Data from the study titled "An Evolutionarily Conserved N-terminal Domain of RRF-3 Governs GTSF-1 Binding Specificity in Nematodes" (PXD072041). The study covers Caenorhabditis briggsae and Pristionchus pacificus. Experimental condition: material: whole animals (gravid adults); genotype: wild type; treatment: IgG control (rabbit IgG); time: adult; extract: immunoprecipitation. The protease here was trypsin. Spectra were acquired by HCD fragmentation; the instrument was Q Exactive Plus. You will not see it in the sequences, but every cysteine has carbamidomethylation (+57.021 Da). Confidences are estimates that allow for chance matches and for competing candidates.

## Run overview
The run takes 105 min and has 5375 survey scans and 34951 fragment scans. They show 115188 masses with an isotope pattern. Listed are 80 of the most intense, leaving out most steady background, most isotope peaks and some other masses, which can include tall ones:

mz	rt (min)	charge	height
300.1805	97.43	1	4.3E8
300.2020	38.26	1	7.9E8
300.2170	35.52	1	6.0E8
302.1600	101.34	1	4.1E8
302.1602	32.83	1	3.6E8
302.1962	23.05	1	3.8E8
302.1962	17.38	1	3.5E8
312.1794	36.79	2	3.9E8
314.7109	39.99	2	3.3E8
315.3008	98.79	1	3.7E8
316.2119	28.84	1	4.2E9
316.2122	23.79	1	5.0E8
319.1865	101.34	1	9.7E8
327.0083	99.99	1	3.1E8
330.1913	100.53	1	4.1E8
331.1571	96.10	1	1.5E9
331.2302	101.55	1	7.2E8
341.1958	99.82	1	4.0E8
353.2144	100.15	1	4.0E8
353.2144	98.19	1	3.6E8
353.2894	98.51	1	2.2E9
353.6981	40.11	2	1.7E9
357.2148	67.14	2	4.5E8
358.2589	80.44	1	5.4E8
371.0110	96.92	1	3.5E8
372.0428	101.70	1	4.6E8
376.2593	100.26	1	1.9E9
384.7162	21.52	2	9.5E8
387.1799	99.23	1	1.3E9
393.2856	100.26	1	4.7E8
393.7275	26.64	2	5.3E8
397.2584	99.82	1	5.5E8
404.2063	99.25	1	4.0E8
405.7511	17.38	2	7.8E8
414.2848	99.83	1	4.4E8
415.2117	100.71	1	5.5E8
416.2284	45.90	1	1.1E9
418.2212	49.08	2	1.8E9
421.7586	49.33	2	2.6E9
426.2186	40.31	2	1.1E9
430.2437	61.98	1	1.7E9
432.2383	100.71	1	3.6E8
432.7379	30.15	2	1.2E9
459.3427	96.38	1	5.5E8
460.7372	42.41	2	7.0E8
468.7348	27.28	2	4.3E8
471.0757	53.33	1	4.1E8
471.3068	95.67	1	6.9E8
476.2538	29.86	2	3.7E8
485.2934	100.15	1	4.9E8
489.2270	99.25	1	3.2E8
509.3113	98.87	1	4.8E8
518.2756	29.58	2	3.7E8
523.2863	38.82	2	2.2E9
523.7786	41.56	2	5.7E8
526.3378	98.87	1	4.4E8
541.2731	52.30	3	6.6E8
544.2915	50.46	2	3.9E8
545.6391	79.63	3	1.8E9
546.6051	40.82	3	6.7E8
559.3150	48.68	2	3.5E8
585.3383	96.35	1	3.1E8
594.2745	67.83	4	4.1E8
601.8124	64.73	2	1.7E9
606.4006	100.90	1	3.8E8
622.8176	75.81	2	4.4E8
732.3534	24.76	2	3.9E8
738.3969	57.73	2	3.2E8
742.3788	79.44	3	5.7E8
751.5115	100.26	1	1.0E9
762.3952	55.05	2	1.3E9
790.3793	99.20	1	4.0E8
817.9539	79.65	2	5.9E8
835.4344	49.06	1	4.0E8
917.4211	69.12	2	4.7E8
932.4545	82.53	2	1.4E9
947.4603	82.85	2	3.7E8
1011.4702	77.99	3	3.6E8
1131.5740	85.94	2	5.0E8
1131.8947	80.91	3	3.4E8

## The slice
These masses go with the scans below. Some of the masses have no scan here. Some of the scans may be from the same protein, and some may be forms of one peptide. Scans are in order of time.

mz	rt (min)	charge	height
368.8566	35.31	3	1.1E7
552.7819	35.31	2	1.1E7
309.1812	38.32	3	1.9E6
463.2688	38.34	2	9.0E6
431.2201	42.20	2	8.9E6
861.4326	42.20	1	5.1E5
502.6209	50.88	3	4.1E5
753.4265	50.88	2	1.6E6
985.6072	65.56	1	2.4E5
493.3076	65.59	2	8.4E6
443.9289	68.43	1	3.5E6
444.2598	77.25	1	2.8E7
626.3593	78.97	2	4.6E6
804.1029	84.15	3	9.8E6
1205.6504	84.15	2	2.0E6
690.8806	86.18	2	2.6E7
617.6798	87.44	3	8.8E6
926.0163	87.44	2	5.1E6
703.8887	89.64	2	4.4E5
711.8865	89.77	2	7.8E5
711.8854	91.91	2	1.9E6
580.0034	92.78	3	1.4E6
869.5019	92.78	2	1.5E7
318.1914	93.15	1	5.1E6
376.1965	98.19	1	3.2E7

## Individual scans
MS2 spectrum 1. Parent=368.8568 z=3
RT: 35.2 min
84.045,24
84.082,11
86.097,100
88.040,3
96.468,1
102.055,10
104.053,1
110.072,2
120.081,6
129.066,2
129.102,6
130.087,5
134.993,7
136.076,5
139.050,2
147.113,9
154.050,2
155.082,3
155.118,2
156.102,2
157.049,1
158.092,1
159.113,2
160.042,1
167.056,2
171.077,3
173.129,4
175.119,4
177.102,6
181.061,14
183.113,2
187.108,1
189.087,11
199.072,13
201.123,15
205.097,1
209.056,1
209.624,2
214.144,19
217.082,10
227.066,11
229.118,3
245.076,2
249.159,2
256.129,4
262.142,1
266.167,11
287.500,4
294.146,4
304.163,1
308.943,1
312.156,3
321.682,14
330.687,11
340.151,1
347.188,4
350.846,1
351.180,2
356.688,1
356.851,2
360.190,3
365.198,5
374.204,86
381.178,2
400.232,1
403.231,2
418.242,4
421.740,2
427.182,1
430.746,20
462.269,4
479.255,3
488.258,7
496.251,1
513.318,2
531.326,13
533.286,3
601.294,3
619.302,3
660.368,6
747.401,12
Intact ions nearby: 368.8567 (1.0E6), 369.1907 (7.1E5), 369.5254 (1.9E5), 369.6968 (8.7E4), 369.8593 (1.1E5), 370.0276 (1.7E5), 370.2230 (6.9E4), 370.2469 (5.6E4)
Marked peaks: 86.097 = imm L/I, 374.204 = y6(2+), 84.045 = imm E-H2O, 430.746 = y7(2+), 201.123 = internal-LS, 321.682 = y5-H2O(2+), 531.326 = y4, 747.401 = y6, 84.082 = imm K-NH3, 266.167 = y4(2+), 227.066 = b2-H2O, 330.687 = y5(2+), 217.082 = a2, 102.055 = a1, 147.113 = y1, 488.258 = y8(2+), 129.102 = y1-H2O, 660.368 = y5, 130.087 = y1-NH3, 365.198 = y6-H2O(2+), 173.129 = internal-LS-CO, 287.500 = y7(3+), 418.242 = y3, 88.040 = imm D, 229.118 = internal-DL, 479.255 = y8-H2O(2+), 183.113 = internal-LS-H2O, 421.740 = y7-H2O(2+), 245.076 = b2, 209.624 = y3(2+), 513.318 = y4-H2O, 340.151 = b3-H2O, 427.182 = b4-H2O, 262.142 = y2, 400.232 = y3-H2O
Possible peptides: {"EDLSEIRDK": "99%"}
From: Large ribosomal subunit protein uL10 (WBGene00112025, A0A8R1UDX0, Pristionchus pacificus)

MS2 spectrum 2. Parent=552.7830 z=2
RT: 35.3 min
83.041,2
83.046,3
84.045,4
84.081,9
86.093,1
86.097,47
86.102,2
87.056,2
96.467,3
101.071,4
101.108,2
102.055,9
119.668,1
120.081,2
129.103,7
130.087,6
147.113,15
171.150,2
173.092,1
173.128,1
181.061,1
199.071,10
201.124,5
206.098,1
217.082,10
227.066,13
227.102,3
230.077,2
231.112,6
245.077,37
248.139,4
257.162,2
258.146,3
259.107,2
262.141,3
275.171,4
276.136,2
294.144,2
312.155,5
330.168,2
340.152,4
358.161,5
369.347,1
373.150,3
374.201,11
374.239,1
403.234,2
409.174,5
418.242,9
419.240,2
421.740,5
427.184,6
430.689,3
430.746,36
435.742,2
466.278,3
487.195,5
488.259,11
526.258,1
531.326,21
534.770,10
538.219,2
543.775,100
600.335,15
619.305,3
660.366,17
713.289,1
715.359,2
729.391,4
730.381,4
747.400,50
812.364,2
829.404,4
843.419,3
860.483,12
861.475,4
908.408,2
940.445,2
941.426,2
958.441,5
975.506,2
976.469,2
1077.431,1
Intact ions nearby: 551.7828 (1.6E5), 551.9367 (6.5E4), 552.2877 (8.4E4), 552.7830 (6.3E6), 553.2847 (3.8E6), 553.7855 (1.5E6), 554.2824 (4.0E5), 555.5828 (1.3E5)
The same neutral mass as scan 1, at another charge and at about the same time. The peaks in common include scan 1's y2, y3, y4, y5, y6, y6(2+), y7(2+) and y8(2+).
Marked peaks: 543.775 = p-H2O(2+), 747.400 = y6, 86.097 = imm L/I, 245.077 = b2, 430.746 = y7(2+), 531.326 = y4, 660.366 = y5, 147.113 = y1, 227.066 = b2-H2O, 860.483 = y7, 488.259 = y8(2+), 374.201 = y6(2+), 217.082 = a2, 102.055 = a1, 418.242 = y3, 84.081 = imm K-NH3, 129.103 = y1-H2O, 130.087 = y1-NH3, 427.184 = b4-H2O, 958.441 = b8, 421.740 = y7-H2O(2+), 358.161 = b3, 201.124 = internal-LS, 84.045 = imm E-H2O, 340.152 = b3-H2O, 729.391 = y6-H2O, 262.141 = y2, 843.419 = b7, 940.445 = b8-H2O, 975.506 = y8, 257.162 = y4-H2O(2+), 330.168 = a3, 101.108 = imm K, 941.426 = b8-NH3, 173.128 = internal-LS-CO
Possible peptides: {"EDLSEIRDK": "99%"}
From: Large ribosomal subunit protein uL10 (WBGene00112025, A0A8R1UDX0, Pristionchus pacificus)
Looks chimeric with: QFNDPEVQK [z=2] - 275.171 = y2, 276.136 = b2, 374.239 = y3, 600.335 = y5, 715.359 = y6, 829.404 = y7, 976.469 = y8

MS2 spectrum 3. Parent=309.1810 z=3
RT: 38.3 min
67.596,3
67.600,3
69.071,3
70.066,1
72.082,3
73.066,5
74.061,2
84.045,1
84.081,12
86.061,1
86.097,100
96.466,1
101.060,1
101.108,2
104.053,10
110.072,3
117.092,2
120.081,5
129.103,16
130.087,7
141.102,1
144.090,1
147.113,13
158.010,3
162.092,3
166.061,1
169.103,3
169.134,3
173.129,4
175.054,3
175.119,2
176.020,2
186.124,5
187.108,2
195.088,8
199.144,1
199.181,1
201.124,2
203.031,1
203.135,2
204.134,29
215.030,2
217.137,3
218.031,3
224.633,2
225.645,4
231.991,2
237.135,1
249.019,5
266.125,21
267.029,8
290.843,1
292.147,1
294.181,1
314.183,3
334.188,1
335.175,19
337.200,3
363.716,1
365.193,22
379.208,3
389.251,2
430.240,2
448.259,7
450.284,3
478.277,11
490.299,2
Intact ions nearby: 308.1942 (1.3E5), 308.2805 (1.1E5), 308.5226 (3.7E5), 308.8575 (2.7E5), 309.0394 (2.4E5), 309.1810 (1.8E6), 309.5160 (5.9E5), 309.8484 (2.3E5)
Marked peaks: 86.097 = imm L/I, 204.134 = y2, 365.193 = b4, 266.125 = b3, 335.175 = y3, 129.103 = y1-H2O, 147.113 = y1, 84.081 = imm K-NH3, 478.277 = b5, 104.053 = imm M, 195.088 = b2, 448.259 = y4, 130.087 = y1-NH3, 186.124 = y2-H2O, 337.200 = a4, 450.284 = a5, 110.072 = imm H, 72.082 = imm V, 187.108 = y2-NH3, 101.108 = imm K, 224.633 = y4(2+), 74.061 = y1(2+)
Possible peptides: {"GHAVILMGK": "99%"}
From: Large ribosomal subunit protein uL10 (WBGene00112025, A0A8R1UDX0, Pristionchus pacificus)

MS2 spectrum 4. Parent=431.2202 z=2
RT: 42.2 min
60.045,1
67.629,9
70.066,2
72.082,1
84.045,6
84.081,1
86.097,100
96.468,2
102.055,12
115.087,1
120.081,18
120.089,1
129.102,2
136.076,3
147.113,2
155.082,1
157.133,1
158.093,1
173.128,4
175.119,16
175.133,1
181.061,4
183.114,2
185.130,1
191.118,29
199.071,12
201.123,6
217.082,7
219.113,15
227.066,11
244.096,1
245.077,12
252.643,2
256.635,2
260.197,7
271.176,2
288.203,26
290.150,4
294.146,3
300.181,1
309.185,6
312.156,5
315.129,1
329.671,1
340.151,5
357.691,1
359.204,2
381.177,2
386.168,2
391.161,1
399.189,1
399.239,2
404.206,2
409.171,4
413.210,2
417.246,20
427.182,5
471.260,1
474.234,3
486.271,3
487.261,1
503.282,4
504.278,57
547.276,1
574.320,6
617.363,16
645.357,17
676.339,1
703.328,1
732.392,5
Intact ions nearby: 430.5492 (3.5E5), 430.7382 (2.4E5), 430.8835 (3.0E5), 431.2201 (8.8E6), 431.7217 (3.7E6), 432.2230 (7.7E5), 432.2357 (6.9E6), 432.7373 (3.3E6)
Relative to scan 1, this peptide measures about 243.12 Da lighter. The peaks in common include that scan's b2. Moved by the same mass, divided by the ion's charge: scan 1's y3 to 175.119 (y1 here), y4 to 288.203 (y2 here), y5 to 417.246 (y3 here), y6 to 504.278 (y4 here), y6(2+) to 252.643 (y4(2+) here).
Marked peaks: 86.097 = imm L/I, 504.278 = y4, 288.203 = y2, 417.246 = y3, 617.363 = y5, 175.119 = y1, 102.055 = a1, 245.077 = b2, 227.066 = b2-H2O, 217.082 = a2, 309.185 = y5(2+), 201.123 = internal-LS, 84.045 = imm E-H2O, 732.392 = y6, 427.182 = b4-H2O, 340.151 = b3-H2O, 173.128 = internal-LS-CO, 486.271 = y4-H2O, 399.239 = y3-H2O, 252.643 = y4(2+), 183.114 = internal-LS-H2O, 271.176 = y2-NH3, 158.093 = y1-NH3, 300.181 = y5-H2O(2+), 60.045 = imm S, 357.691 = y6-H2O(2+)
Possible peptides: {"EDLSEIR": "95%"}
From: Large ribosomal subunit protein uL10 (WBGene00112025, A0A8R1UDX0, Pristionchus pacificus)

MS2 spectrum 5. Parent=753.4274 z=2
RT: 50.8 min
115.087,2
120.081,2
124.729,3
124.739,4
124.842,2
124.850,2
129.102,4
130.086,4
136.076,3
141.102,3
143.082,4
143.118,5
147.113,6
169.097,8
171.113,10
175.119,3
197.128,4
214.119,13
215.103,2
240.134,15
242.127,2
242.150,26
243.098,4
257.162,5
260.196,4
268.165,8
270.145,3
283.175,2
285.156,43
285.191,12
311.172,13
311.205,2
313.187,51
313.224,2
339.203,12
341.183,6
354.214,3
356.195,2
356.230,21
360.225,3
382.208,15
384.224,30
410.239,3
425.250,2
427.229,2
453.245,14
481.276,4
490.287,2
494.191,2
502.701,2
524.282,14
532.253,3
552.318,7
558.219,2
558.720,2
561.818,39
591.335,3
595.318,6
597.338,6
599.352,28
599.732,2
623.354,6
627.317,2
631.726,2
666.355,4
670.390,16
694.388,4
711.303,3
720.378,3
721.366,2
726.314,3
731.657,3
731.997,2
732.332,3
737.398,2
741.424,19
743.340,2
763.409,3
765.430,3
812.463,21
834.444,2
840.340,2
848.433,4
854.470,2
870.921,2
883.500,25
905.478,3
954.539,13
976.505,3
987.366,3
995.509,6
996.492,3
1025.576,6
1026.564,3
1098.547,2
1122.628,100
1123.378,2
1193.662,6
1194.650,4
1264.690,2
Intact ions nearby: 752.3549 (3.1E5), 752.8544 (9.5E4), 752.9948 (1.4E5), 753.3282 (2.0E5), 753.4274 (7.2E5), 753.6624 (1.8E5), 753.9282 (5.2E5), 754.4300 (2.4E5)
Marked peaks: 1122.628 = y14, 313.187 = b4, 285.156 = internal-AAAA, 561.818 = y14(2+), 384.224 = b5, 599.352 = y7, 242.150 = b3, 883.500 = y11, 812.463 = y10, 356.230 = a5, 741.424 = y9, 670.390 = y8, 382.208 = internal-PAAAA, 240.134 = internal-AAP, 453.245 = internal-PAAAAA, 311.172 = internal-AAAP, 214.119 = internal-AAA, 954.539 = y12, 285.191 = a4, 171.113 = b2, 169.097 = internal-AP, 552.318 = b7, 623.354 = b8, 1193.662 = y15, 1025.576 = y13, 147.113 = y1, 597.338 = y15(2+), 143.118 = a2, 694.388 = b9, 143.082 = internal-AA, 481.276 = b6, 130.086 = y1-NH3, 129.102 = y1-H2O, 141.102 = internal-AP-CO, 765.430 = b10, 360.225 = y4, 1264.690 = y16, 115.087 = internal-AA-CO
Possible peptides: {"AVAAAPAAAAAAPAAAAAK": "99%"}
From: Large ribosomal subunit protein uL10 (WBGene00112025, A0A8R1UDX0, Pristionchus pacificus)

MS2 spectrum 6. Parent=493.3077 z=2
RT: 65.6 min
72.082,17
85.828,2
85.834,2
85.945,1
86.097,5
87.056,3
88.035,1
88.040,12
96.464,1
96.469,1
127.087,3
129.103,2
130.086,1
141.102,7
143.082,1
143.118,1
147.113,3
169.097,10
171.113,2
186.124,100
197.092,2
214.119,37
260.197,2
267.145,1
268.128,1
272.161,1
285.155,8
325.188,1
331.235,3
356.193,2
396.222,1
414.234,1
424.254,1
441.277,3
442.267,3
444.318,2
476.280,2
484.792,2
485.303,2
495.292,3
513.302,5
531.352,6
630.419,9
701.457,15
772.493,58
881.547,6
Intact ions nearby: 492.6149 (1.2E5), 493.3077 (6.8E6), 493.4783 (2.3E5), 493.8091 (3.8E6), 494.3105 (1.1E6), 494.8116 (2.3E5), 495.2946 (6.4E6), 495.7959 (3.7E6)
Marked peaks: 186.124 = a2, 772.493 = y8, 214.119 = b2, 72.082 = imm V, 701.457 = y7, 630.419 = y6, 285.155 = b3, 531.352 = y5, 86.097 = imm L/I, 331.235 = y3, 147.113 = y1, 87.056 = a1, 260.197 = y2, 197.092 = b2-NH3, 171.113 = internal-VA, 129.103 = y1-H2O, 356.193 = b4, 484.792 = p-NH3(2+), 444.318 = y4, 268.128 = b3-NH3, 267.145 = b3-H2O, 143.118 = internal-VA-CO, 272.161 = internal-SLA, 143.082 = internal-AA, 130.086 = y1-NH3
Possible peptides: {"NVAAVSLAIK": "99%"}
From: Large ribosomal subunit protein uL10 (WBGene00112025, A0A8R1UDX0, Pristionchus pacificus)

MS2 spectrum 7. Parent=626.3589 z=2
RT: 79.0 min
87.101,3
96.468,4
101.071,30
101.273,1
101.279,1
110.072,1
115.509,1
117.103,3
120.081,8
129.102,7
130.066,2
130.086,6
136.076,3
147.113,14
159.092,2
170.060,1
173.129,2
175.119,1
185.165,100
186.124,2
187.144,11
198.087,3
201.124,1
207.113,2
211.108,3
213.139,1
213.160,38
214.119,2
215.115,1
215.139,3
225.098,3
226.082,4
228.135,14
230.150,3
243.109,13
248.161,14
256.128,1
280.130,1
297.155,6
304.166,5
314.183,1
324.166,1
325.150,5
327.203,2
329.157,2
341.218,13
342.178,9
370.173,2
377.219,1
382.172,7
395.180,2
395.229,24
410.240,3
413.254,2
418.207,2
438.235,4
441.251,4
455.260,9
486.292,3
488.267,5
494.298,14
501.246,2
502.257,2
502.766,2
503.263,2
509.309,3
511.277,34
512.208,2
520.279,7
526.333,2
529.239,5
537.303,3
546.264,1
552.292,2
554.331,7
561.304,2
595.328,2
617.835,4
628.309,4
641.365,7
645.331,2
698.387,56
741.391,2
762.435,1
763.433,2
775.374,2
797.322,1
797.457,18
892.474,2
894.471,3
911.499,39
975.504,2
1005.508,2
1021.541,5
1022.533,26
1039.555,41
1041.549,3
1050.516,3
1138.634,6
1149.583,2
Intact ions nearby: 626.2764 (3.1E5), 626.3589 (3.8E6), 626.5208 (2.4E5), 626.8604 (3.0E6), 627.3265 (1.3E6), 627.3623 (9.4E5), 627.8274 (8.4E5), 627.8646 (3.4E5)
Marked peaks: 185.165 = a2, 698.387 = y6, 1039.555 = y9, 911.499 = y8, 213.160 = b2, 511.277 = y9-H2O(2+), 101.071 = imm Q, 1022.533 = y9-NH3, 395.229 = y3, 797.457 = y7, 228.135 = internal-VQ, 248.161 = y2, 147.113 = y1, 494.298 = y4, 243.109 = internal-QN, 341.218 = b3, 342.178 = internal-VQN, 455.260 = b4, 120.081 = imm F, 129.102 = y1-H2O, 554.331 = b5, 641.365 = y5, 520.279 = y9(2+), 1138.634 = y10, 130.086 = y1-NH3, 304.166 = internal-VGF, 1021.541 = y9-H2O, 438.235 = b4-NH3, 894.471 = y8-NH3, 537.303 = b5-NH3, 230.150 = y2-H2O, 214.119 = internal-NV, 418.207 = internal-NVGF, 561.304 = y10-NH3(2+), 741.391 = b7-NH3, 526.333 = a5, 186.124 = internal-NV-CO, 377.219 = y3-H2O, 215.115 = internal-QN-CO
Possible peptides: {"IVQNVGFVFTK": "99%"}
From: Large ribosomal subunit protein uL10 (WBGene00112025, A0A8R1UDX0, Pristionchus pacificus)

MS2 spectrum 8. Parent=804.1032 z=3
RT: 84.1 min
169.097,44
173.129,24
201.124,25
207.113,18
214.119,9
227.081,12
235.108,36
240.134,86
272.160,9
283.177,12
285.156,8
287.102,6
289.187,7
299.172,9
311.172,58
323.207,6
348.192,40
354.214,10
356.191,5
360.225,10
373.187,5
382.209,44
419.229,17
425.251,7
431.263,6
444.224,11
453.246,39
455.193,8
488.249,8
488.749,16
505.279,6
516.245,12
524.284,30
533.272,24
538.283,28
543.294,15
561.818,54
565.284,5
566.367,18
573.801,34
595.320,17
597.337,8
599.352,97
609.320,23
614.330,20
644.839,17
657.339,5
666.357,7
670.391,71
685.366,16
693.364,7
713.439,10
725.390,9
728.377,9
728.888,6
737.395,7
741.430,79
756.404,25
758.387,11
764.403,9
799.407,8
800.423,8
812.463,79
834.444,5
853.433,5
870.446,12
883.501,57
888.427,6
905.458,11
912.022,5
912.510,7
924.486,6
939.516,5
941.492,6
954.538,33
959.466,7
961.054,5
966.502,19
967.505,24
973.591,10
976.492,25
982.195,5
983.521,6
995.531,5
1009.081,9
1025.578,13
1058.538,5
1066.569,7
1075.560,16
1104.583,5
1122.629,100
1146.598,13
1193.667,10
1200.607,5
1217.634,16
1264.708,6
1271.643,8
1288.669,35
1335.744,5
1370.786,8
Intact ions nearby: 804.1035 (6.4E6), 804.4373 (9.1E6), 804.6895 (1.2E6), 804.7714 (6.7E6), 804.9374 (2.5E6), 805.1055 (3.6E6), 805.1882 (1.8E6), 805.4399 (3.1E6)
Compared with scan 5, this peptide measures about 904.45 Da heavier. The peaks in common include scan 5's y11, y12, y13, y14, y14(2+), y15, y15(2+) and y16. Moved by the same mass: that scan's b2 to 1075.560 (b11 here), b3 to 1146.598 (b12 here), b4 to 1217.634 (b13 here), b5 to 1288.669 (b14 here).
Marked peaks: 1122.629 = y14, 599.352 = y7, 240.134 = internal-AAP, 741.430 = y9, 812.463 = y10, 670.391 = y8, 311.172 = internal-AAAP, 883.501 = y11, 561.818 = y14(2+), 169.097 = internal-AP, 382.209 = internal-PAAAA, 348.192 = b3, 453.246 = internal-PAAAAA, 235.108 = b2, 1288.669 = b14, 954.538 = y12, 201.124 = y2-NH3, 976.492 = b10, 533.272 = b5, 207.113 = a2, 419.229 = b4, 1075.560 = b11, 1217.634 = b13, 543.294 = internal-PGAFAV, 1146.598 = b12, 1025.578 = y13, 516.245 = b5-NH3, 444.224 = internal-PGAFA, 758.387 = b8, 905.458 = b9, 1193.667 = y15, 360.225 = y4, 272.160 = y3-NH3, 214.119 = internal-AAA, 299.172 = internal-LAN, 285.156 = internal-AAAA, 1271.643 = b14-NH3, 597.337 = y15(2+), 289.187 = y3, 959.466 = b10-NH3, 431.263 = y5, 505.279 = a5, 888.427 = b9-NH3, 1264.708 = y16, 939.516 = y23(2+), 1058.538 = b11-NH3, 373.187 = internal-PGAF, 1335.744 = y17, 1200.607 = b13-NH3
Possible peptides: {"AYLANPGAFAVAAAPAAAAAAPAAAAAK": "99%"}
From: Large ribosomal subunit protein uL10 (WBGene00112025, A0A8R1UDX0, Pristionchus pacificus)

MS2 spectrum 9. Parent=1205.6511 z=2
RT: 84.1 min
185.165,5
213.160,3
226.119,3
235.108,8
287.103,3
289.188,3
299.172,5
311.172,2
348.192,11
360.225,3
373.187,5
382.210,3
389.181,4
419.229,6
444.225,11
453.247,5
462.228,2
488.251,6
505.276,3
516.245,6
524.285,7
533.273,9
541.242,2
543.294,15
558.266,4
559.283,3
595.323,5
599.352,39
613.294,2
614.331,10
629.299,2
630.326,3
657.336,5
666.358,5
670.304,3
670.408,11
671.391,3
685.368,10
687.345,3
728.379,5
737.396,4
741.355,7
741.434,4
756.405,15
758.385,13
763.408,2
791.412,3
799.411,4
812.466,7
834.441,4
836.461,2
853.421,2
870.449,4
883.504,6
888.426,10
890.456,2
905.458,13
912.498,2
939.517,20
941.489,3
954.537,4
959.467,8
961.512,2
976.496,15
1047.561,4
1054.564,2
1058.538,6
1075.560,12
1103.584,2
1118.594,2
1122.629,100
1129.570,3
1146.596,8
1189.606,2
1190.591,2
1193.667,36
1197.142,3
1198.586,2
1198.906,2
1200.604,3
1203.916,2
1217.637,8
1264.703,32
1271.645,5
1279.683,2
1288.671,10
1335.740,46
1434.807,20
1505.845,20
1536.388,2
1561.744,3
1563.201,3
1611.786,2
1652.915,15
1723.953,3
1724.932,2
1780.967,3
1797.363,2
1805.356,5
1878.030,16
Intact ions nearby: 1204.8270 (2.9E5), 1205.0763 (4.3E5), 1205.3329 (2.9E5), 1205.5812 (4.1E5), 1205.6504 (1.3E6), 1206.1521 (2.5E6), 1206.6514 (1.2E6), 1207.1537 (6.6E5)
Same neutral mass as scan 8, at another charge and at about the same time. The peaks in common include that scan's y10, y11, y12, y14, y15, y16, y17 and y23(2+).
Marked peaks: 1122.629 = y14, 1335.740 = y17, 599.352 = y7, 1193.667 = y15, 1264.703 = y16, 1505.845 = y19, 1434.807 = y18, 939.517 = y23(2+), 1878.030 = y23, 976.496 = b10, 543.294 = internal-PGAFAV, 1652.915 = y20, 905.458 = b9, 758.385 = b8, 1075.560 = b11, 348.192 = b3, 444.225 = internal-PGAFA, 1288.671 = b14, 888.426 = b9-NH3, 533.273 = b5, 959.467 = b10-NH3, 1217.637 = b13, 1146.596 = b12, 235.108 = b2, 741.355 = b8-NH3, 812.466 = y10, 1058.538 = b11-NH3, 883.504 = y11, 419.229 = b4, 516.245 = b5-NH3, 299.172 = internal-LAN, 373.187 = internal-PGAF, 453.247 = internal-PAAAAA, 1271.645 = b14-NH3, 954.537 = y12, 1047.561 = a11, 741.434 = y9, 360.225 = y4, 382.210 = internal-PAAAA, 1197.142 = p-NH3(2+), 289.188 = y3, 1780.967 = y22, 1129.570 = b12-NH3, 687.345 = b7, 226.119 = internal-PGA, 505.276 = a5, 1200.604 = b13-NH3, 630.326 = b6, 1723.953 = y21, 613.294 = b6-NH3, 311.172 = internal-AAAP, 1118.594 = a12
Possible peptides: {"AYLANPGAFAVAAAPAAAAAAPAAAAAK": "99%"}
From: Large ribosomal subunit protein uL10 (WBGene00112025, A0A8R1UDX0, Pristionchus pacificus)

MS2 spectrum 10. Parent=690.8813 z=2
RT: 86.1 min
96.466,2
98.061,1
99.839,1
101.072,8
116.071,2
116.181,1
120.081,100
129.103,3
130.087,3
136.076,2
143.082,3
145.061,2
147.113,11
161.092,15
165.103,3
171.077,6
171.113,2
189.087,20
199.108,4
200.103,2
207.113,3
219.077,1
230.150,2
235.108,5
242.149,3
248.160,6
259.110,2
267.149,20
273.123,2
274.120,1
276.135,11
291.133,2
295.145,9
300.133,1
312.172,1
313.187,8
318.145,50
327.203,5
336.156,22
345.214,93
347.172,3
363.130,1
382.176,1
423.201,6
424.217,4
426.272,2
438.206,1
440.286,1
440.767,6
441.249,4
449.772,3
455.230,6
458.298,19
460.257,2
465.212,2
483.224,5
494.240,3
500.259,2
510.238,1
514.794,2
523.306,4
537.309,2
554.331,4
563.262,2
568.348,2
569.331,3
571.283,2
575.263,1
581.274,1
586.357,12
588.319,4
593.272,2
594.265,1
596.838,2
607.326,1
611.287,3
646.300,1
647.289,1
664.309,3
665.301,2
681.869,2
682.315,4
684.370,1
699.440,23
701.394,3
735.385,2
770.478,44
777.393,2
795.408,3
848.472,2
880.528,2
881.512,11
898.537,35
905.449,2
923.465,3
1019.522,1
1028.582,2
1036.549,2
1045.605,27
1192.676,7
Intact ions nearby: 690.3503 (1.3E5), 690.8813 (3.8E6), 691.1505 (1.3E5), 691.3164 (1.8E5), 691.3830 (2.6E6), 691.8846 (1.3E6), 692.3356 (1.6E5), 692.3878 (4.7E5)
Marked peaks: 120.081 = imm F, 345.214 = y3, 318.145 = b3-H2O, 770.478 = y7, 898.537 = y8, 1045.605 = y9, 699.440 = y6, 336.156 = b3, 189.087 = b2, 267.149 = internal-FF-CO, 458.298 = y4, 161.092 = a2, 586.357 = y5, 276.135 = internal-FQ, 881.512 = y8-NH3, 147.113 = y1, 295.145 = internal-FF, 101.072 = imm Q, 313.187 = internal-QAL, 1192.676 = y10, 248.160 = y2, 455.230 = a4, 423.201 = internal-FFQ, 440.767 = y8-H2O(2+), 171.077 = b2-H2O, 483.224 = b4, 327.203 = y3-H2O, 235.108 = internal-SF, 199.108 = internal-PT, 441.249 = internal-QALQ, 523.306 = y9(2+), 682.315 = b6, 569.331 = y5-NH3, 129.103 = y1-H2O, 347.172 = internal-FQA, 207.113 = internal-SF-CO, 923.465 = b8, 494.240 = internal-FFQA, 611.287 = b5, 242.149 = internal-LQ, 130.087 = y1-NH3, 449.772 = y8(2+), 664.309 = b6-H2O, 795.408 = b7, 426.272 = internal-ALQI, 465.212 = b4-H2O, 1028.582 = y9-NH3, 1036.549 = b9, 777.393 = b7-H2O, 880.528 = y8-H2O, 593.272 = b5-H2O, 905.449 = b8-H2O, 460.257 = internal-FQAL, 568.348 = y5-H2O, 171.113 = internal-PT-CO, 200.103 = internal-QA, 681.869 = p-H2O(2+), 230.150 = y2-H2O, 514.794 = y9-NH3(2+), 596.838 = y10(2+), 382.176 = internal-SFF, 1019.522 = b9-NH3, 440.286 = y4-H2O, 510.238 = internal-SFFQ
Possible peptides: {"TSFFQALQIPTK": "99%"}
From: Large ribosomal subunit protein uL10 (WBGene00112025, A0A8R1UDX0, Pristionchus pacificus)

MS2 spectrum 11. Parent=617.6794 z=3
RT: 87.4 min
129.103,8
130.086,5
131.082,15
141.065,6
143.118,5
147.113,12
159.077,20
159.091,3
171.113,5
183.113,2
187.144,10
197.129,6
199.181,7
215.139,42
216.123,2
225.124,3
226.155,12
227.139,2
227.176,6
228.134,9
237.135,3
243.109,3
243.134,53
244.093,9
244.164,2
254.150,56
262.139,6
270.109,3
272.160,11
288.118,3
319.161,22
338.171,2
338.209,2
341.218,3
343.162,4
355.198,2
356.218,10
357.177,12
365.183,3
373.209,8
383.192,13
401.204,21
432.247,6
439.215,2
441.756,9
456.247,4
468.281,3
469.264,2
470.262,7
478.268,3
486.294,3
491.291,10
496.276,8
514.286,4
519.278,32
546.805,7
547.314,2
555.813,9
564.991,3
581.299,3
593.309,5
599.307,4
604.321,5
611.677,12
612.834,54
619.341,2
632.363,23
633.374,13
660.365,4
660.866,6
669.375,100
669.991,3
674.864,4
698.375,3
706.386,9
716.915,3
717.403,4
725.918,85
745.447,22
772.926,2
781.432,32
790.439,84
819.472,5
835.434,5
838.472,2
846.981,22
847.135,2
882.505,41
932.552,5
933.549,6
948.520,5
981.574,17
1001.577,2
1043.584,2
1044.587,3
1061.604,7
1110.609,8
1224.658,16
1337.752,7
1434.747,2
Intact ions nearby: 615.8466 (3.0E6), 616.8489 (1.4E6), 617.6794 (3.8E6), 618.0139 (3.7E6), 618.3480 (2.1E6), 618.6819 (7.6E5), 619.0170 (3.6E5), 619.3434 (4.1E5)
Marked peaks: 669.375 = y12(2+), 725.918 = y13(2+), 790.439 = y14(2+), 254.150 = b3-H2O, 612.834 = y11(2+), 243.134 = internal-IE, 215.139 = internal-TI, 882.505 = y8, 519.278 = y5, 781.432 = y14-H2O(2+), 632.363 = y6, 319.161 = y3, 745.447 = y7, 846.981 = y15(2+), 401.204 = b4, 159.077 = b2, 981.574 = y9, 1224.658 = y11, 131.082 = a2, 383.192 = b4-H2O, 147.113 = y1, 357.177 = internal-LNE, 611.677 = p-H2O(3+), 272.160 = b3, 491.291 = y9(2+), 356.218 = internal-IEI, 187.144 = internal-TI-CO, 228.134 = internal-LN, 441.756 = y8(2+), 555.813 = y10(2+), 244.093 = internal-NE, 373.209 = a4, 1110.609 = y10, 129.103 = y1-H2O, 496.276 = b5-H2O, 199.181 = internal-IL-CO, 546.805 = y10-H2O(2+), 470.262 = internal-EILN, 1337.752 = y12, 432.247 = y4, 660.866 = y12-NH3(2+), 197.129 = internal-TI-H2O, 262.139 = y2, 227.176 = internal-IL, 141.065 = b2-H2O, 171.113 = internal-IG, 604.321 = y11-NH3(2+), 130.086 = y1-NH3, 143.118 = internal-IG-CO, 717.403 = y13-NH3(2+), 514.286 = b5, 456.247 = internal-LNEV, 343.162 = internal-NEV, 660.365 = y12-H2O(2+), 486.294 = a5, 564.991 = y15(3+), 716.915 = y13-H2O(2+), 341.218 = internal-ILN, 237.135 = internal-VH, 225.124 = internal-IE-H2O, 838.472 = y15-NH3(2+), 244.164 = a3, 338.209 = internal-IEI-H2O
Possible peptides: {"GTIEILNEVHLISIGDK": "99%"}
From: Large ribosomal subunit protein uL10 (WBGene00112025, A0A8R1UDX0, Pristionchus pacificus)

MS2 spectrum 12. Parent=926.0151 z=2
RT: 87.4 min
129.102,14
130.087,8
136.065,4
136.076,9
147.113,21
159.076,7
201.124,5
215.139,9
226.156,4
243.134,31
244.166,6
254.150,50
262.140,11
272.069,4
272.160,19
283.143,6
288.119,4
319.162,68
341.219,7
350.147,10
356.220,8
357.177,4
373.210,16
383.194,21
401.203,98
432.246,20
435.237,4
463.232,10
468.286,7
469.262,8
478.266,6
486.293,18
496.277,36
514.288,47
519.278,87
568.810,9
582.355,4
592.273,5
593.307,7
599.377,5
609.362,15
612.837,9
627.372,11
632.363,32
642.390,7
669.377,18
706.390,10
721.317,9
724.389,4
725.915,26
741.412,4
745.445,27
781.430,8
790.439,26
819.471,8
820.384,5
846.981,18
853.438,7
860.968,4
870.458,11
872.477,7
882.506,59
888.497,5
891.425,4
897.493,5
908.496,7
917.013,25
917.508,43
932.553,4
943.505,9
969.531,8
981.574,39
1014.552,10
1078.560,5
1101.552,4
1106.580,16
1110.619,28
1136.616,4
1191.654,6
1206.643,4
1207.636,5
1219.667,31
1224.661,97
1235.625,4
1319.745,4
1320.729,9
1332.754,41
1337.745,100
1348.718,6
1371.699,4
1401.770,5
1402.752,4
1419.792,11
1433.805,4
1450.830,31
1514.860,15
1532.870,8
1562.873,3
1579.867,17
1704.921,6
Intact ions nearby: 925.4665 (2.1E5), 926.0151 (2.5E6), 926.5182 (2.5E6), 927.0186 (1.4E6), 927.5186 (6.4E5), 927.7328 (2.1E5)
Same neutral mass as scan 11, in a different charge state and at about the same time. Shared peaks include scan 11's y10, y11, y11(2+), y12, y12(2+), y13(2+), y14(2+) and y15(2+).
Marked peaks: 1337.745 = y12, 401.203 = b4, 1224.661 = y11, 519.278 = y5, 319.162 = y3, 882.506 = y8, 254.150 = b3-H2O, 514.288 = b5, 917.508 = p-NH3(2+), 1332.754 = b12, 981.574 = y9, 496.277 = b5-H2O, 632.363 = y6, 243.134 = internal-IE, 1450.830 = y13, 1219.667 = b11, 1110.619 = y10, 745.445 = y7, 725.915 = y13(2+), 790.439 = y14(2+), 917.013 = p-H2O(2+), 383.194 = b4-H2O, 147.113 = y1, 432.246 = y4, 272.160 = b3, 486.293 = a5, 669.377 = y12(2+), 846.981 = y15(2+), 1579.867 = y14, 373.210 = a4, 1106.580 = b10, 609.362 = b6-H2O, 1514.860 = b14-H2O, 129.102 = y1-H2O, 627.372 = b6, 870.458 = b8, 1419.792 = b13, 262.140 = y2, 1320.729 = y12-NH3, 612.837 = y11(2+), 215.139 = internal-TI, 969.531 = b9, 781.430 = y14-H2O(2+), 130.087 = y1-NH3, 356.220 = internal-IEI, 1532.870 = b14, 159.076 = b2, 853.438 = b8-NH3, 341.219 = internal-ILN, 1704.921 = b16, 244.166 = a3, 1401.770 = b13-H2O, 1207.636 = y11-NH3, 599.377 = a6, 888.497 = y16-H2O(2+), 201.124 = internal-IS, 741.412 = b7, 1433.805 = y13-NH3, 1206.643 = y11-H2O, 724.389 = b7-NH3, 357.177 = internal-LNE, 1402.752 = b13-NH3, 1319.745 = y12-H2O
Possible peptides: {"GTIEILNEVHLISIGDK": "99%"}
From: Large ribosomal subunit protein uL10 (WBGene00112025, A0A8R1UDX0, Pristionchus pacificus)

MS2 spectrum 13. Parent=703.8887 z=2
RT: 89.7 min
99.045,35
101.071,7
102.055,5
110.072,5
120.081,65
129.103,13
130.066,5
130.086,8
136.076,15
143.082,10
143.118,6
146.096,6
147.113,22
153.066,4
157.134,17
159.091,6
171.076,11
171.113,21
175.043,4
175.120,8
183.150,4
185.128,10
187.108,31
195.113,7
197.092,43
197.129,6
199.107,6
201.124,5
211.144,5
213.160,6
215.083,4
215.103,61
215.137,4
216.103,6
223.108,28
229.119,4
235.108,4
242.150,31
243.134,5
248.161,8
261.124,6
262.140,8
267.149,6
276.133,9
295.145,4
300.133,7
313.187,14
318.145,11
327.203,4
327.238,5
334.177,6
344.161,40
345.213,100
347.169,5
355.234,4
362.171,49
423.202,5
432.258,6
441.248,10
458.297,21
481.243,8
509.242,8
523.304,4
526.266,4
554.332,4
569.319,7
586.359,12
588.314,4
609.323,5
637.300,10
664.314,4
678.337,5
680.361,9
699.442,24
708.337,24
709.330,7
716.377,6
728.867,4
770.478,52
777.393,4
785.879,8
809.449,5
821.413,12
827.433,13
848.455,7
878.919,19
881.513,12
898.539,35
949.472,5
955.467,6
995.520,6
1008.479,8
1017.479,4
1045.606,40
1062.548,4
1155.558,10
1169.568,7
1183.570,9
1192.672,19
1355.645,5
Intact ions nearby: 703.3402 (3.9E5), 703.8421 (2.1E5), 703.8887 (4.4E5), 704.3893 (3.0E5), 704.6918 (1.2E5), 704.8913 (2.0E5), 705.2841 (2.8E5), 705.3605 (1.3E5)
Against scan 10, the neutral mass is about 26.01 Da heavier. Recurring here: scan 10's y4, y5, y6, y7, y8, y9, y9(2+) and y10. Moved by the same mass: that scan's b2 to 215.103, b3 to 362.171, b4 to 509.242, b5 to 637.300, b6 to 708.337.
Marked peaks: 345.213 = y3, 120.081 = imm F, 215.103 = b2, 770.478 = y7, 362.171 = b3, 197.092 = b2-H2O, 344.161 = b3-H2O, 1045.606 = y9, 898.539 = y8, 187.108 = a2, 242.150 = internal-LQ, 699.442 = y6, 708.337 = b6, 147.113 = y1, 458.297 = y4, 171.113 = internal-PT-CO, 1192.672 = y10, 157.134 = internal-AL-CO, 313.187 = internal-QAL, 129.103 = y1-H2O, 821.413 = b7, 586.359 = y5, 881.513 = y8-NH3, 185.128 = internal-AL, 441.248 = internal-QALQ, 637.300 = b5, 276.133 = internal-FQ, 248.161 = y2, 130.086 = y1-NH3, 509.242 = b4, 481.243 = a4, 101.071 = imm Q, 267.149 = internal-FF-CO, 334.177 = a3, 199.107 = internal-PT, 949.472 = b8, 347.169 = internal-FQA, 211.144 = internal-IP, 423.202 = internal-FFQ, 235.108 = internal-SF, 295.145 = internal-FF, 327.203 = y3-H2O, 523.304 = y9(2+), 183.150 = internal-IP-CO, 355.234 = internal-LQI
Possible peptides: {"[+26.0157]-TSFFQALQIPTK": "85%", "anything else": "15%"}
From: Large ribosomal subunit protein uL10 (WBGene00112025, A0A8R1UDX0, Pristionchus pacificus)

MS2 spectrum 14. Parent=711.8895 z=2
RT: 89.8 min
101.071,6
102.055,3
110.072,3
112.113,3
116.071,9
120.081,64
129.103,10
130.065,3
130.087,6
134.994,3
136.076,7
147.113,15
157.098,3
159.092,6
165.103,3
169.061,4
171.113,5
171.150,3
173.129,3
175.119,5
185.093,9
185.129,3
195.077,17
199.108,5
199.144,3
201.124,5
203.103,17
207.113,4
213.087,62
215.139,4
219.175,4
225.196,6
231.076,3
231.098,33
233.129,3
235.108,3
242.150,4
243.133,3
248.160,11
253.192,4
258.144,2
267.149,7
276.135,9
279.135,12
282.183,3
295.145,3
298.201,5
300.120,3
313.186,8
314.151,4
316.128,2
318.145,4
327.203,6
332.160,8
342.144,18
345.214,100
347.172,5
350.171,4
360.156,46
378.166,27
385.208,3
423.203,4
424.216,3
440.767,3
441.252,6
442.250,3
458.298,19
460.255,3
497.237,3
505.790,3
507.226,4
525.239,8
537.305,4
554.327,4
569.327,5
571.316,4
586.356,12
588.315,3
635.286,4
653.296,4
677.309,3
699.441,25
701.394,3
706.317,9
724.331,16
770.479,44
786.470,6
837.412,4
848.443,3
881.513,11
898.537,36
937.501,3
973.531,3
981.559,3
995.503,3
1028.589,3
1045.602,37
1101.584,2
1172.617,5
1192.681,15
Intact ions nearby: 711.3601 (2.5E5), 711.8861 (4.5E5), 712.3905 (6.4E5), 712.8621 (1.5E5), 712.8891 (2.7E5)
Against scan 10, the neutral mass is about 42.02 Da heavier. Shared peaks include scan 10's y3, y4, y5, y6, y7, y8, y9 and y10. Shifted by that mass: scan 10's b2 to 231.098, b3 to 378.166, b4 to 525.239, b5 to 653.296, b6 to 724.331.
Marked peaks: 345.214 = y3, 120.081 = imm F, 213.087 = b2-H2O, 360.156 = b3-H2O, 770.479 = y7, 1045.602 = y9, 898.537 = y8, 231.098 = b2, 378.166 = b3, 699.441 = y6, 458.298 = y4, 203.103 = a2, 724.331 = b6, 1192.681 = y10, 147.113 = y1, 586.356 = y5, 248.160 = y2, 881.513 = y8-NH3, 129.103 = y1-H2O, 706.317 = b6-H2O, 276.135 = internal-FQ, 116.071 = a1, 313.186 = internal-QAL, 525.239 = b4, 267.149 = internal-FF-CO, 130.087 = y1-NH3, 101.071 = imm Q, 327.203 = y3-H2O, 171.113 = internal-PT-CO, 347.172 = internal-FQA, 569.327 = y5-NH3, 199.108 = internal-PT, 837.412 = b7, 653.296 = b5, 350.171 = a3, 242.150 = internal-LQ, 507.226 = b4-H2O, 423.203 = internal-FFQ, 207.113 = internal-SF-CO, 635.286 = b5-H2O, 440.767 = y8-H2O(2+), 235.108 = internal-SF, 295.145 = internal-FF, 497.237 = a4, 460.255 = internal-FQAL, 185.129 = internal-AL
Possible peptides: {"[+42.0106]-TSFFQALQIPTK": "85%", "anything else": "15%"}
From: Large ribosomal subunit protein uL10 (WBGene00112025, A0A8R1UDX0, Pristionchus pacificus)

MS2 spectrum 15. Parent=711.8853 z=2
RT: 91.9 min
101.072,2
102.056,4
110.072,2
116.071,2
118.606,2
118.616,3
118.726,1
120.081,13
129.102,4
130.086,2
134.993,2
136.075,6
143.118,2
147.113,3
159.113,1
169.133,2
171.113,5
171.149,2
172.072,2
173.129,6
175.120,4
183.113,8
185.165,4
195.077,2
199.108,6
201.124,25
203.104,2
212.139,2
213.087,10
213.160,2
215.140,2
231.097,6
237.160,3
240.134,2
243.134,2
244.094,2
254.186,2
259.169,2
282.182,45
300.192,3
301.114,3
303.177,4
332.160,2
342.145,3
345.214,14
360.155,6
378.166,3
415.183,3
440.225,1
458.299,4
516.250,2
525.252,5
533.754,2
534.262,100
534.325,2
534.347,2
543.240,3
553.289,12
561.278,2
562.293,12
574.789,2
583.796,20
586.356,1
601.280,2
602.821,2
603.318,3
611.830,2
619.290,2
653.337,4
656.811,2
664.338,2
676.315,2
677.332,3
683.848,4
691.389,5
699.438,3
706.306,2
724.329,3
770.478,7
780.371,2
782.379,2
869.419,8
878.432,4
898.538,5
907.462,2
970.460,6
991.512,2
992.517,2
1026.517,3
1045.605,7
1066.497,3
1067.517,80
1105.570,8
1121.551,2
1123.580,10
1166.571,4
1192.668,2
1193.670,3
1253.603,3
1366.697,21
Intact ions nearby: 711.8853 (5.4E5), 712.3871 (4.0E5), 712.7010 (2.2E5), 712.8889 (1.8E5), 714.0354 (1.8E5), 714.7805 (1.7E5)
Marked peaks: 345.214 = y3, 120.081 = imm F, 213.087 = b2-H2O, 770.478 = y7, 1045.605 = y9, 360.155 = b3-H2O, 231.097 = b2, 898.538 = y8, 129.102 = y1-H2O, 458.299 = y4, 147.113 = y1, 699.438 = y6, 724.329 = b6, 378.166 = b3, 101.072 = imm Q, 130.086 = y1-NH3, 1192.668 = y10, 203.104 = a2, 116.071 = a1, 586.356 = y5
Possible peptides: {"[+42.0106]-TSFFQALQIPTK": "40%", "anything else": "60%"}
From: Large ribosomal subunit protein uL10 (WBGene00112025, A0A8R1UDX0, Pristionchus pacificus), if the peptide is right

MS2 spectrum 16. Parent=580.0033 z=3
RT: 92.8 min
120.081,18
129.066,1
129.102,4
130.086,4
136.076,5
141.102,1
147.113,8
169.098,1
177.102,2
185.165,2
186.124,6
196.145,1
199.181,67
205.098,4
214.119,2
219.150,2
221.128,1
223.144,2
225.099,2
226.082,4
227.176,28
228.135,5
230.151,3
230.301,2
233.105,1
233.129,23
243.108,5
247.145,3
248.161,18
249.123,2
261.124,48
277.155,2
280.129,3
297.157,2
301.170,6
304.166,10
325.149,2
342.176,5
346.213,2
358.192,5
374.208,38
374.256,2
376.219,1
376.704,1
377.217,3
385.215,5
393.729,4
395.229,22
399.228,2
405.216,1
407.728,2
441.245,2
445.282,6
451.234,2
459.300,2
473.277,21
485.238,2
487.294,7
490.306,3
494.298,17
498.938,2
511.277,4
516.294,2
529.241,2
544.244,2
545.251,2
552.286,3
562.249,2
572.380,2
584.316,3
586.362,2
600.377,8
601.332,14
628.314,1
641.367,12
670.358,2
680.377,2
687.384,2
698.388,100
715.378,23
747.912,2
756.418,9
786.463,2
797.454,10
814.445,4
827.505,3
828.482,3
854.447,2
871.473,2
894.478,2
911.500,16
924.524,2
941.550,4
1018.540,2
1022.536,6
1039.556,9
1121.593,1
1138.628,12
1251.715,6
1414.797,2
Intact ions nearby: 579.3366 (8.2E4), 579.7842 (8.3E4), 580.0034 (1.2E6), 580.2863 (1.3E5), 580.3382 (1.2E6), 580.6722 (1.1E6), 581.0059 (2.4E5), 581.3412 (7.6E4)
Relative to scan 7, this peptide measures about 486.28 Da heavier. Shared peaks include scan 7's y3, y4, y5, y6, y7, y8, y9 and y10. Moved by the same mass: that scan's b3 to 827.505 (b7 here), b4 to 941.550 (b8 here).
Marked peaks: 698.388 = y6, 199.181 = a2, 261.124 = internal-PY, 374.208 = internal-LPY, 227.176 = b2, 715.378 = internal-PYIVQN, 233.129 = internal-PY-CO, 395.229 = y3, 473.277 = internal-PYIV, 120.081 = imm F, 248.161 = y2, 494.298 = y4, 911.500 = y8, 601.332 = internal-PYIVQ, 641.367 = y5, 1138.628 = y10, 797.454 = y7, 304.166 = internal-VGF, 756.418 = y13(2+), 1039.556 = y9, 600.377 = b5, 147.113 = y1, 487.294 = b4, 1022.536 = y9-NH3, 1251.715 = y11, 186.124 = internal-NV-CO, 342.176 = internal-VQN, 243.108 = internal-QN, 136.076 = imm Y, 228.135 = internal-VQ, 129.102 = y1-H2O, 205.098 = internal-GF, 941.550 = b8, 511.277 = y9-H2O(2+), 130.086 = y1-NH3, 377.217 = y3-H2O, 827.505 = b7, 230.151 = y2-H2O, 247.145 = internal-FV, 177.102 = internal-GF-CO, 219.150 = internal-FV-CO, 249.123 = internal-FT, 214.119 = internal-NV, 399.228 = y7(2+), 277.155 = internal-YI, 451.234 = internal-GFVF, 459.300 = a4, 572.380 = a5, 680.377 = y6-H2O, 924.524 = b8-NH3, 894.478 = y8-NH3, 441.245 = internal-VQNV, 1121.593 = y10-NH3, 221.128 = internal-FT-CO
Possible peptides: {"LLPYIVQNVGFVFTK": "99%"}
From: Large ribosomal subunit protein uL10 (WBGene00112025, A0A8R1UDX0, Pristionchus pacificus)

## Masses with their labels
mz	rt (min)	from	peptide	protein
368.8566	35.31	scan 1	EDLSEIRDK	Large ribosomal subunit protein uL10 (A0A8R1UDX0)
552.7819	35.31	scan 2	EDLSEIRDK	Large ribosomal subunit protein uL10 (A0A8R1UDX0)
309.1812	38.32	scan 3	GHAVILMGK	Large ribosomal subunit protein uL10 (A0A8R1UDX0)
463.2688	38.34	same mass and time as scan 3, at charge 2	GHAVILMGK	Large ribosomal subunit protein uL10 (A0A8R1UDX0)
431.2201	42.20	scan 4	EDLSEIR	Large ribosomal subunit protein uL10 (A0A8R1UDX0)
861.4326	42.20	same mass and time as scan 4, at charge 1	EDLSEIR	Large ribosomal subunit protein uL10 (A0A8R1UDX0)
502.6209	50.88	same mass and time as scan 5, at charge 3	AVAAAPAAAAAAPAAAAAK	Large ribosomal subunit protein uL10 (A0A8R1UDX0)
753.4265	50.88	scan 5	AVAAAPAAAAAAPAAAAAK	Large ribosomal subunit protein uL10 (A0A8R1UDX0)
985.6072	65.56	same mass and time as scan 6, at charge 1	NVAAVSLAIK	Large ribosomal subunit protein uL10 (A0A8R1UDX0)
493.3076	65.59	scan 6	NVAAVSLAIK	Large ribosomal subunit protein uL10 (A0A8R1UDX0)
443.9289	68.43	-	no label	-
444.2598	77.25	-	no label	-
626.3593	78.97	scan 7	IVQNVGFVFTK	Large ribosomal subunit protein uL10 (A0A8R1UDX0)
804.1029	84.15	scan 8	AYLANPGAFAVAAAPAAAAAAPAAAAAK	Large ribosomal subunit protein uL10 (A0A8R1UDX0)
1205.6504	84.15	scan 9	AYLANPGAFAVAAAPAAAAAAPAAAAAK	Large ribosomal subunit protein uL10 (A0A8R1UDX0)
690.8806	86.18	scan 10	TSFFQALQIPTK	Large ribosomal subunit protein uL10 (A0A8R1UDX0)
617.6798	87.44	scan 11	GTIEILNEVHLISIGDK	Large ribosomal subunit protein uL10 (A0A8R1UDX0)
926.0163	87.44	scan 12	GTIEILNEVHLISIGDK	Large ribosomal subunit protein uL10 (A0A8R1UDX0)
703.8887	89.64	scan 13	[+26.0157]-TSFFQALQIPTK	Large ribosomal subunit protein uL10 (A0A8R1UDX0)
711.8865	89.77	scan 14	[+42.0106]-TSFFQALQIPTK	Large ribosomal subunit protein uL10 (A0A8R1UDX0)
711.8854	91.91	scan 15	[+42.0106]-TSFFQALQIPTK (only a guess)	Large ribosomal subunit protein uL10 (A0A8R1UDX0), if the peptide is right
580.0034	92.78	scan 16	LLPYIVQNVGFVFTK	Large ribosomal subunit protein uL10 (A0A8R1UDX0)
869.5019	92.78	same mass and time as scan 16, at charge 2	LLPYIVQNVGFVFTK	Large ribosomal subunit protein uL10 (A0A8R1UDX0)
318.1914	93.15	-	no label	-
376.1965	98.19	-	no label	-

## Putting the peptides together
- Scans 1, 2, 3, 4, 5, 6, 7, 8, 9, 10, 11, 12, 13, 14 and 16: 10 peptides of Large ribosomal subunit protein uL10 (WBGene00112025, A0A8R1UDX0, Pristionchus pacificus). These scans cover residues 116-124, 145-168, 202-213, 217-233, 288-297 and 334-361 of its 556 residues. Scan 15 may belong here too.